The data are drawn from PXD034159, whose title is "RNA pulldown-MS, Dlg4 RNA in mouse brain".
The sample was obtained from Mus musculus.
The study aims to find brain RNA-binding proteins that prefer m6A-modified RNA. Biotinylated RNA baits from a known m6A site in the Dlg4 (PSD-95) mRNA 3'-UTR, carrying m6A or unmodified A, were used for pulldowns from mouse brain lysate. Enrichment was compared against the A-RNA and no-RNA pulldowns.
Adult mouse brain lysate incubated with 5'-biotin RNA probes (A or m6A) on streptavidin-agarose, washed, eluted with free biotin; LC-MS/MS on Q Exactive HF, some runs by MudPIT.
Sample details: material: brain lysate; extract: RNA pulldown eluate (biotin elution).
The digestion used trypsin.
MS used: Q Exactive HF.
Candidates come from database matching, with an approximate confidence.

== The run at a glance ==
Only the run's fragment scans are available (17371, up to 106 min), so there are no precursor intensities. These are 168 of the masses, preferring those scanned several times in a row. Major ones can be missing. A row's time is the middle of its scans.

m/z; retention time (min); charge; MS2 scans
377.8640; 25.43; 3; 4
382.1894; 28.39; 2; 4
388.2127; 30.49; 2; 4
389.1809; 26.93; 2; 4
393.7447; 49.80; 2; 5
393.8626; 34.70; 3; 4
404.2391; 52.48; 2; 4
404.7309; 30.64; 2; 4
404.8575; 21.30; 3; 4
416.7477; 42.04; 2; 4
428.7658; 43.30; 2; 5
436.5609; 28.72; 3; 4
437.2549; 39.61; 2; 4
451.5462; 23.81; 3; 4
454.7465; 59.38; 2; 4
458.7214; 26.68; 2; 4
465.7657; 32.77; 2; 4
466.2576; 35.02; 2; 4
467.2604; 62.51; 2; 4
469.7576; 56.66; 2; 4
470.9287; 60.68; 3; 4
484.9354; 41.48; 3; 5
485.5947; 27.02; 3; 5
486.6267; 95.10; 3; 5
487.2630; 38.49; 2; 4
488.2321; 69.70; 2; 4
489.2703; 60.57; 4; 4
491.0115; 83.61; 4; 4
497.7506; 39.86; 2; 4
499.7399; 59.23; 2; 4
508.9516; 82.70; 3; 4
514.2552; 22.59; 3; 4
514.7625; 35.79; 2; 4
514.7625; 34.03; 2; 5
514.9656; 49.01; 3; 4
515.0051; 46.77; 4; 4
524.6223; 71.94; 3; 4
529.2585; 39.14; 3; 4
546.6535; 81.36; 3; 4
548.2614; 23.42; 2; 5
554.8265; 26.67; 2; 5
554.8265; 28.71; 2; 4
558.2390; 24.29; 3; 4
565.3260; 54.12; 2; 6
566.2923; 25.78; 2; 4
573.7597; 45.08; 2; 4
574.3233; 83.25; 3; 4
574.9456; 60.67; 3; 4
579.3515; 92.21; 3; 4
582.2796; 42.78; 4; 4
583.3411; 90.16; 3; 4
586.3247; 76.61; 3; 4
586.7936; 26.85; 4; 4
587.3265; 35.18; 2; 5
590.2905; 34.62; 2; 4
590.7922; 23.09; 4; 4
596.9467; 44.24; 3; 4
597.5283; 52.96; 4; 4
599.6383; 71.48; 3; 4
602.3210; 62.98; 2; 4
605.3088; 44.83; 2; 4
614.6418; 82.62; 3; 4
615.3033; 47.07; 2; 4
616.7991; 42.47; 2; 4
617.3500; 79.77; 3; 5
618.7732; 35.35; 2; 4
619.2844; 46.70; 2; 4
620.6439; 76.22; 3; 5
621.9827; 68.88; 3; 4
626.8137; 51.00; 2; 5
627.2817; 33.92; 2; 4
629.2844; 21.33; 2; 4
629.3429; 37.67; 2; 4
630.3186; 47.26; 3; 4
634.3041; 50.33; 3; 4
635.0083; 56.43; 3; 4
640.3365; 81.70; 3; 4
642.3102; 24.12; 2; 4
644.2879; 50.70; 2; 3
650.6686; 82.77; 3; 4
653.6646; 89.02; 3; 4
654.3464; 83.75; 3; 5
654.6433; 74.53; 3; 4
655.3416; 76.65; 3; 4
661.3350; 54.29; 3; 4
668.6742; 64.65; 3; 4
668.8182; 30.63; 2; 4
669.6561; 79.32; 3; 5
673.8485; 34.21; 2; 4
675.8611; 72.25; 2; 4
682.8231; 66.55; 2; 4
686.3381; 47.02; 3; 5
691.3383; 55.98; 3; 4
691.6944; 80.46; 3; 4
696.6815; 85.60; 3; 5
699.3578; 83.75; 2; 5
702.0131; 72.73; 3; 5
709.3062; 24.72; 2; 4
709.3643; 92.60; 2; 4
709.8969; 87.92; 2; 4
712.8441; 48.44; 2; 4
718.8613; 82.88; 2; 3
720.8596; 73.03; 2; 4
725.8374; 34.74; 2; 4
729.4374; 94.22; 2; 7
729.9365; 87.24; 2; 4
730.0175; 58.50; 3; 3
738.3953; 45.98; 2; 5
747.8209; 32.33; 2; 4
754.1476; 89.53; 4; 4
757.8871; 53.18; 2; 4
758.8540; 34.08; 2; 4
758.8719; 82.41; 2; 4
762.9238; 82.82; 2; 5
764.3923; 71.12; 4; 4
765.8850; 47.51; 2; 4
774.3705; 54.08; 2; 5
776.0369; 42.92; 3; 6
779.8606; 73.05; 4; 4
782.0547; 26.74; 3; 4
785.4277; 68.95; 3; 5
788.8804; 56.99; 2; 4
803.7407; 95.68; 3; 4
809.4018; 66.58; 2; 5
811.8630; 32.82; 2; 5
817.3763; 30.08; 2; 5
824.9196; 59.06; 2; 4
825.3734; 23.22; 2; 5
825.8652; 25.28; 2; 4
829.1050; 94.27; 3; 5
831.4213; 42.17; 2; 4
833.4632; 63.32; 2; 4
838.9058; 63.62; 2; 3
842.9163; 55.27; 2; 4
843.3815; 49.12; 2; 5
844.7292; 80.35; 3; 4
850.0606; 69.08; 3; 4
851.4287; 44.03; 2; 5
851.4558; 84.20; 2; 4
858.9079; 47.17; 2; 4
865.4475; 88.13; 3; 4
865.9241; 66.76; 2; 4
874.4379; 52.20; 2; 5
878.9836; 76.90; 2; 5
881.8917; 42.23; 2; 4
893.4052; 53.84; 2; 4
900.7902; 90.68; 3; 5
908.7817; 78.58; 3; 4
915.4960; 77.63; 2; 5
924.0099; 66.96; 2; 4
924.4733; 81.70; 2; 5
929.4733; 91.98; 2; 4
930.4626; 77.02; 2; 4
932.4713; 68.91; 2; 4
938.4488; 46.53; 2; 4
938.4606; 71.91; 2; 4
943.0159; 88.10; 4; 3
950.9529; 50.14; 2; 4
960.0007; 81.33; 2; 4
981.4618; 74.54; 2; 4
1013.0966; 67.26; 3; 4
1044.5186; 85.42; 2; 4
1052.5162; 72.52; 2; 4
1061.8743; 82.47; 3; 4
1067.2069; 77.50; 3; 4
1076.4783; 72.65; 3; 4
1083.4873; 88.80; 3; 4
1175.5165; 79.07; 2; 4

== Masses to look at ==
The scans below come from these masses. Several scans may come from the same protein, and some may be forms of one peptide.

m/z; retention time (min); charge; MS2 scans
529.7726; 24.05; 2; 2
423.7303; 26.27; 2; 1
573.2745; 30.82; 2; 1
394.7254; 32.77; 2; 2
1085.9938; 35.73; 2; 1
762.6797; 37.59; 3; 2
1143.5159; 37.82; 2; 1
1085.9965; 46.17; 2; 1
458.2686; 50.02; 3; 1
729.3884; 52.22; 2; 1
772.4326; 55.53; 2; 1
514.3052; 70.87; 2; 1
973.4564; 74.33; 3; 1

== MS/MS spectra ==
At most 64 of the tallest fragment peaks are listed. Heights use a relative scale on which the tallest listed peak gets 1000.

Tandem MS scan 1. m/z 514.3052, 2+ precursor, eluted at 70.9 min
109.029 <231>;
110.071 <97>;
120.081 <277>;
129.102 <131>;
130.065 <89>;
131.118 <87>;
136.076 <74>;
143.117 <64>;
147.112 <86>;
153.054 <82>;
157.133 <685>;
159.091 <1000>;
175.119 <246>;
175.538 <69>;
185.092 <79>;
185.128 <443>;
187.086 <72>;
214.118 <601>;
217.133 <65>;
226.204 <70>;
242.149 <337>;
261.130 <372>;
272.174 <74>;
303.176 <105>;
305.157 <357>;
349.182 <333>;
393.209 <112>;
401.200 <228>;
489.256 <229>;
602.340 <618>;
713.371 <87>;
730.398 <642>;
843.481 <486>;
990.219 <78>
Peak assignments:
ion	m/z
y1	175.119
y2	303.176
y3	489.256
y4	602.340
y5	730.398
y6	843.481
b2	185.128
y5-NH3	713.371
a2	157.133
LQ internal	242.149
Imm-W	159.091
Peptide matches: {"ALLQLWQR": 0.99}
Protein: Nesprin-1 (Syne1, Q6ZWR6)

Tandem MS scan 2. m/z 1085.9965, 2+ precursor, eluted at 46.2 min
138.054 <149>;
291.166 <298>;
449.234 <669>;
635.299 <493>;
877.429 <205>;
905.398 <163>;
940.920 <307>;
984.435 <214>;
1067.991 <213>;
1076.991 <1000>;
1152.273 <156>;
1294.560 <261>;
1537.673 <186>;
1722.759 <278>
Peak assignments:
ion	m/z
y13	1722.759
b4	449.234
p-H2O++	1076.991
Peptide matches: {"SLFTNNVVDYLHC[+57.0215]IC[+57.0215]C[+57.0215]R": 0.60}
Protein: XK-related protein 2 (Xkrx, Q5GH68), if the peptide is right

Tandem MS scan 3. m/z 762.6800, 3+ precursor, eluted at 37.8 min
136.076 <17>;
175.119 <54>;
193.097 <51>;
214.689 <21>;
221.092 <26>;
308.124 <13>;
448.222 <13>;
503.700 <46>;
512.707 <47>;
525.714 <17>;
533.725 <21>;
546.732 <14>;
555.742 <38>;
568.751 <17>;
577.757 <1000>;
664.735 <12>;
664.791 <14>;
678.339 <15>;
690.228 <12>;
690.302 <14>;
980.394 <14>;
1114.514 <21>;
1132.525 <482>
Peak assignments:
ion	m/z
y1	175.119
y7	980.394
b2	221.092
b3	308.124
a2	193.097
Imm-Y	136.076
Peptide matches: {"YGSIVDDERLSAEEM[+15.9949]DERR": 0.25, "M[+15.9949]RVESSQEANAEVM[+15.9949]REMTR": 0.10, "M[+15.9949]RVESSQEANAEVMREM[+15.9949]TR": 0.10, "MRVESSQEANAEVM[+15.9949]REM[+15.9949]TR": 0.05}

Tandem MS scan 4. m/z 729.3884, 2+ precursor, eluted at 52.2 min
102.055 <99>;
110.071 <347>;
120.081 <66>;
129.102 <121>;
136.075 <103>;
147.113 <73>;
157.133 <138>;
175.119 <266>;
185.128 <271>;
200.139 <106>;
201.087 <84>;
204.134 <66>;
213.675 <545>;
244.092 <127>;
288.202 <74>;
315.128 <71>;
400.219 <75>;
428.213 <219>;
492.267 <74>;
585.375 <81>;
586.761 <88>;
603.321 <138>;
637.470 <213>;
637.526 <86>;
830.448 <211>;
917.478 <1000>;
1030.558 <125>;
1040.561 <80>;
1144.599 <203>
Peak assignments:
ion	m/z
y1	175.119
y2	288.202
y5	603.321
y7	830.448
y8	917.478
y9	1030.558
y10	1144.599
b2	185.128
b4	428.213
a2	157.133
a4	400.219
AE internal	201.087
EN internal	244.092
AEN internal	315.128
Imm-E	102.055
Peptide matches: {"LAENISNLNNSLR": 0.99}
Protein: Nesprin-1 (Syne1, Q6ZWR6)

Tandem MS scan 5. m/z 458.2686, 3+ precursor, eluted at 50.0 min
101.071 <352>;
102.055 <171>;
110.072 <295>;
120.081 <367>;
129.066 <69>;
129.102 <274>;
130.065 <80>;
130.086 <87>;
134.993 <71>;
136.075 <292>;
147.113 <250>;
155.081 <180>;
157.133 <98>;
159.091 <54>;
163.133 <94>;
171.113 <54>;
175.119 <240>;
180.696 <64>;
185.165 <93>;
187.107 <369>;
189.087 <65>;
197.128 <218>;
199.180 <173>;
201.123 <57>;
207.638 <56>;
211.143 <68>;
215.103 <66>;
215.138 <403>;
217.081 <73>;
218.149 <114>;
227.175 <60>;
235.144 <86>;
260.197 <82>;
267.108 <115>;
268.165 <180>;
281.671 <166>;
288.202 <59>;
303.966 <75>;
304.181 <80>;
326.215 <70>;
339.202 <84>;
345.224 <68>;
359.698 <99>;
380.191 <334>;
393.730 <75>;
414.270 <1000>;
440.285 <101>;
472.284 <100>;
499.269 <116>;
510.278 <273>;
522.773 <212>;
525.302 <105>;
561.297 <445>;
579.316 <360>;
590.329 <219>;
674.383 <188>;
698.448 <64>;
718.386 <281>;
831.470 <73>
Peak assignments:
ion	m/z
y1	147.113
y2	260.197
y4	414.270
y4++	207.638
b3	380.191
b5	590.329
b6	718.386
b6++	359.698
b7	831.470
y1-H2O	129.102
y1-NH3	130.086
y5-NH3	525.302
a2	215.138
PGL internal	268.165
PLQ internal	339.202
Imm-Q	101.071
Imm-E	102.055
Imm-H	110.072
Peptide matches: {"LEHPLQLQPGLK": 0.99}
Protein: Nesprin-1 (Syne1, Q6ZWR6)

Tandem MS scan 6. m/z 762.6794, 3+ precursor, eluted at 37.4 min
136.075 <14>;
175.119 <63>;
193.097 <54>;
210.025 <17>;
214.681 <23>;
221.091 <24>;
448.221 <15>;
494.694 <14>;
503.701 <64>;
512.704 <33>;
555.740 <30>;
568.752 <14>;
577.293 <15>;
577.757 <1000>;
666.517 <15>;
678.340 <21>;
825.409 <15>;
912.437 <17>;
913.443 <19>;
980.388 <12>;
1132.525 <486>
Peak assignments:
ion	m/z
y1	175.119
Peptide matches: {"M[+15.9949]RVESSQEANAEVM[+15.9949]REMTR": 0.25, "M[+15.9949]RVESSQEANAEVMREM[+15.9949]TR": 0.20, "MRVESSQEANAEVM[+15.9949]REM[+15.9949]TR": 0.15}
Protein: Myocardial zonula adherens protein (Myzap, Q3UIJ9), if the peptide is right

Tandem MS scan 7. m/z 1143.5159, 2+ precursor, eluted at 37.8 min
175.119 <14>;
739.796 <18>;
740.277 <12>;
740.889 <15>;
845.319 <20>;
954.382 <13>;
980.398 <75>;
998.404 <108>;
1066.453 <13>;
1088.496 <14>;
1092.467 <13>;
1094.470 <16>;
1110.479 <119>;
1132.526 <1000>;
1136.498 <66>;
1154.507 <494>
Peak assignments:
ion	m/z
y1	175.119
y9	1154.507
b10	1132.526
y8-NH3	1066.453
y9-H2O	1136.498
Peptide matches: {"MRVESSQEANAEVM[+15.9949]REM[+15.9949]TR": 0.20, "M[+15.9949]RVESSQEANAEVMREM[+15.9949]TR": 0.20, "M[+15.9949]RVESSQEANAEVM[+15.9949]REMTR": 0.20}
Protein: Myocardial zonula adherens protein (Myzap, Q3UIJ9), if the peptide is right

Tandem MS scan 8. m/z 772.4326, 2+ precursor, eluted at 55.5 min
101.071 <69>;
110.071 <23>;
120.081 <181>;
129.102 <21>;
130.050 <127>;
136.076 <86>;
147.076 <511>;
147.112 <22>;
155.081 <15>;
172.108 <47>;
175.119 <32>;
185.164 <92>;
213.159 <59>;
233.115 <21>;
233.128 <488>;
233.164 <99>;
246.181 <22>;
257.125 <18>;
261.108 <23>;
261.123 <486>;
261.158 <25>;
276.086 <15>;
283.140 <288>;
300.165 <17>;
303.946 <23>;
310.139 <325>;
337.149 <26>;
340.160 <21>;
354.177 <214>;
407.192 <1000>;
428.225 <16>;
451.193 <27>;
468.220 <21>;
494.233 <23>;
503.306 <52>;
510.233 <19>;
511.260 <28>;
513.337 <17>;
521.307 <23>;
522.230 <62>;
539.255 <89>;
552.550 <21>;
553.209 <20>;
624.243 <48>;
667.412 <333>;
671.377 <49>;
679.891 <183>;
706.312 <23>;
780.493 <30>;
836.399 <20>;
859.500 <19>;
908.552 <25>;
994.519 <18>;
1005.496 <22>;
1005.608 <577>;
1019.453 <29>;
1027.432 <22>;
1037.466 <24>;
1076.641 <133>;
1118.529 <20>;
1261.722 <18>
Peak assignments:
ion	m/z
y1	147.112
y2	246.181
y5	513.337
y7	667.412
y8	780.493
y10	908.552
y11	1005.608
y11++	503.306
y12	1076.641
y14	1261.722
y15++	679.891
b4	283.140
b5	340.160
b6	468.220
b7	539.255
y1-H2O	129.102
y15-NH3++	671.377
b6-NH3	451.193
b7-NH3	522.230
a7	511.260
GQA internal	257.125
APGQ internal	354.177
PGPGLV internal	521.307
Imm-Q	101.071
Peptide matches: {"GGAPGQAPGALPGPGLVK": 0.99}
Protein: Dynactin subunit 1 (Dctn1, O08788)

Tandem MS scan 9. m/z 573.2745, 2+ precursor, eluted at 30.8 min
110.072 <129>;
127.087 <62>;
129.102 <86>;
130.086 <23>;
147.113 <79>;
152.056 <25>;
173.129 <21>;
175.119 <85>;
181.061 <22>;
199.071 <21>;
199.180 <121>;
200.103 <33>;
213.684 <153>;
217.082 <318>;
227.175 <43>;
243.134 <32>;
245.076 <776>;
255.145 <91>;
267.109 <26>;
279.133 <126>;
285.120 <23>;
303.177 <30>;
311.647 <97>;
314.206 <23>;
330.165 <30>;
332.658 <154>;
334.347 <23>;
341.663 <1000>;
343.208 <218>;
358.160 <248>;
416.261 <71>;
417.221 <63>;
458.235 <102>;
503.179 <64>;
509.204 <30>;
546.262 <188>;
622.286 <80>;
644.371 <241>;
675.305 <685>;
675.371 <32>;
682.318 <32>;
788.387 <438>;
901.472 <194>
Peak assignments:
ion	m/z
y1	175.119
y2	303.177
y3	417.221
y4	546.262
y5	675.305
y6	788.387
y7	901.472
b2	245.076
b3	358.160
a2	217.082
a3	330.165
LI-CO internal	199.180
LI internal	227.175
EL internal	243.134
Peptide matches: {"DELIEENQR": 0.99}
Protein: Leucine-rich repeat flightless-interacting protein 2 (Lrrfip2, A0A668KLE1)

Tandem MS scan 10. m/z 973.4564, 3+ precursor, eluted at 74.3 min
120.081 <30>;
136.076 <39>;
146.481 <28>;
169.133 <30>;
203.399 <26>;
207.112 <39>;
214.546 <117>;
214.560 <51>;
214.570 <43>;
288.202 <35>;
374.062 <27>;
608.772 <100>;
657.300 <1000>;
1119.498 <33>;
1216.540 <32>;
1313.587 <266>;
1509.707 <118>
Peak assignments:
ion	m/z
y2	288.202
y10	1119.498
y11	1216.540
y11++	608.772
y12	1313.587
y12++	657.300
y14	1509.707
Imm-F	120.081
Imm-Y	136.076
Peptide matches: {"LLSQEEGEYFNVPVPPEGSEGNEELR": 0.60}
Protein: Protein kinase C beta type (Prkcb, P68404), if the peptide is right

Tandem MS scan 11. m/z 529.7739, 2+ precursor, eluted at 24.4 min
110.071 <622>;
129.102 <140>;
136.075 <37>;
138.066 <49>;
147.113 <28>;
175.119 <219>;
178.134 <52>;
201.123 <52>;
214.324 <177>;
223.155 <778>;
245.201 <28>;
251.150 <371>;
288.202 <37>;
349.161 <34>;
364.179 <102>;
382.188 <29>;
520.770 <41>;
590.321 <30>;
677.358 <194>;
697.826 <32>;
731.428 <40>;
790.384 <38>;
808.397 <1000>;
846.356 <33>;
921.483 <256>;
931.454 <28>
Peak assignments:
ion	m/z
y1	175.119
y5	590.321
y6	677.358
y7	808.397
y8	921.483
b2	251.150
b3	382.188
y7-H2O	790.384
b3-H2O	364.179
a2	223.155
p-H2O++	520.770
Imm-H	110.071
Peptide matches: {"HIMSTTNVR": 0.99}
Protein: Vesicular glutamate transporter 1 (Slc17a7, Q3TXX4)

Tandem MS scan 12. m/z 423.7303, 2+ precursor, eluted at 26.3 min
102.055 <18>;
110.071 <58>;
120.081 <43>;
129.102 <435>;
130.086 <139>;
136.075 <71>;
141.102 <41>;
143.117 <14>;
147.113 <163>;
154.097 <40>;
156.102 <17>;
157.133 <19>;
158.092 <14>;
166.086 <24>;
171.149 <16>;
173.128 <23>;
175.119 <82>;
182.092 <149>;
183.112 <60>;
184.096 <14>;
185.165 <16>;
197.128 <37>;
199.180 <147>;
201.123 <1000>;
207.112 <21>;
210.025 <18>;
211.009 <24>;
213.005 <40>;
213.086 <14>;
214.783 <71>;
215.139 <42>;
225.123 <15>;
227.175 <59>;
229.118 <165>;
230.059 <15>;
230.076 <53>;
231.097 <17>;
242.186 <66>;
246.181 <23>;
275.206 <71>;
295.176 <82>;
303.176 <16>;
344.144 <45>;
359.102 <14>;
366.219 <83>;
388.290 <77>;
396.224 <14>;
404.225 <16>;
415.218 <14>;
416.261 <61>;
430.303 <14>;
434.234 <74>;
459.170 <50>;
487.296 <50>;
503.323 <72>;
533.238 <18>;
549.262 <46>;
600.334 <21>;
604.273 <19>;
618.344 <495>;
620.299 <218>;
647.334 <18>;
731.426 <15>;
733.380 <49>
Peak assignments:
ion	m/z
y1	147.113
y2	275.206
y3	388.290
y4	503.323
y5	618.344
y6	731.426
y6++	366.219
b2	229.118
b3	344.144
b4	459.170
y1-H2O	129.102
y1-NH3	130.086
y5-H2O	600.334
a2	201.123
p-NH3++	415.218
LK internal	242.186
Peptide matches: {"DLDDLKK": 0.99}
Protein: Sodium/potassium-transporting ATPase subunit alpha-3 (Atp1a3, Q6PIC6) (or a close relative)

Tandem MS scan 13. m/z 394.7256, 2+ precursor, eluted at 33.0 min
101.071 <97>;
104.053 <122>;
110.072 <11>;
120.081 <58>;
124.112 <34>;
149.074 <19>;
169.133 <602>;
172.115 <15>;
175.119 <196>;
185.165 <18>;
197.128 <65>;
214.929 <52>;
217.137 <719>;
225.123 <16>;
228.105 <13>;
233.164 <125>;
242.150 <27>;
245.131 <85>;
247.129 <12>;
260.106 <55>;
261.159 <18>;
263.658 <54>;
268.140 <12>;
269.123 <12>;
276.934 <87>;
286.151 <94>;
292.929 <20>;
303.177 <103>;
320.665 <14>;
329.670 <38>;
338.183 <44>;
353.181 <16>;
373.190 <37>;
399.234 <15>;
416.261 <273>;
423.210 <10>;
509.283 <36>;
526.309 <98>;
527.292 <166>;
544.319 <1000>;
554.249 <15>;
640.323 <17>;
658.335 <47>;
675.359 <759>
Peak assignments:
ion	m/z
y1	175.119
y4	416.261
y5	544.319
y6	675.359
y6++	338.183
b2	245.131
b3	373.190
y4-NH3	399.234
y5-NH3	527.292
y6-NH3	658.335
y6-NH3++	329.670
a2	217.137
AAV internal	242.150
MQ internal	260.106
Imm-Q	101.071
Imm-M	104.053
Peptide matches: {"LMQAAVR": 0.95}
Protein: Lysine--tRNA ligase (Kars1, Q8R2P8)

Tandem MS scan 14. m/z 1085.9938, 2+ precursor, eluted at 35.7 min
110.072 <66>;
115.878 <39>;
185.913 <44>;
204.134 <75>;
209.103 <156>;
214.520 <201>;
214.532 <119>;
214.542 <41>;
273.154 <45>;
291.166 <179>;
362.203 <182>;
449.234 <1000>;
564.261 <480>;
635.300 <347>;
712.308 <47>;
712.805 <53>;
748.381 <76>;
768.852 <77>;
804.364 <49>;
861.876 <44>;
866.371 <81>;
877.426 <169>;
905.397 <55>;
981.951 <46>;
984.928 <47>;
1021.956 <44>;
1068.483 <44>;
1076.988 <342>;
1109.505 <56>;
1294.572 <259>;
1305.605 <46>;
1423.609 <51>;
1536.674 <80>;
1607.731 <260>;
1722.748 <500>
Peak assignments:
ion	m/z
y2	204.134
y3	291.166
y4	362.203
y5	449.234
b2	209.103
b7	866.371
b11	1294.572
b12	1423.609
b12++	712.308
b13	1536.674
b13++	768.852
b14	1607.731
b14++	804.364
y3-H2O	273.154
p-NH3++	1076.988
Imm-H	110.072
b12++ isotope	712.805
Peptide matches: {"HAEQERDELADEIANSASGK selected as M+1": 0.90}
Protein: Myosin-10 (Myh10, Q61879)

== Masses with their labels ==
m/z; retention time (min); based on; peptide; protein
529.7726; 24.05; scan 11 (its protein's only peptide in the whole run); HIMSTTNVR; Slc17a7 (rests on one peptide)
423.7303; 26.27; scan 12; DLDDLKK; Atp1a3 (or a close relative)
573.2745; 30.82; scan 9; DELIEENQR; Lrrfip2
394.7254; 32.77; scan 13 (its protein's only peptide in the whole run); LMQAAVR; Kars1 (rests on one peptide)
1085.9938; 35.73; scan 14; HAEQERDELADEIANSASGK selected as M+1; Myh10
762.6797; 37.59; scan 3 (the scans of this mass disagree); YGSIVDDERLSAEEM[+15.9949]DERR (only a guess); -
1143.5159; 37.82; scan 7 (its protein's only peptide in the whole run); MRVESSQEANAEVM[+15.9949]REM[+15.9949]TR (only a guess); Myzap, if the peptide is right (rests on one peptide)
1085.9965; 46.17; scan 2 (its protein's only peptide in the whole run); SLFTNNVVDYLHC[+57.0215]IC[+57.0215]C[+57.0215]R (uncertain); Xkrx, if the peptide is right (rests on one peptide)
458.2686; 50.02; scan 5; LEHPLQLQPGLK; Syne1
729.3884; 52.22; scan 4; LAENISNLNNSLR; Syne1
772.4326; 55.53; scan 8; GGAPGQAPGALPGPGLVK; Dctn1
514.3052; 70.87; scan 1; ALLQLWQR; Syne1
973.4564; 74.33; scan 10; LLSQEEGEYFNVPVPPEGSEGNEELR (uncertain); Prkcb, if the peptide is right

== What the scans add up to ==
- Scans 1, 4 and 5: 3 peptides of Nesprin-1 (Syne1, Q6ZWR6). These scans cover residues 2218-2230, 2754-2765 and 7239-7246 of its 8799 residues.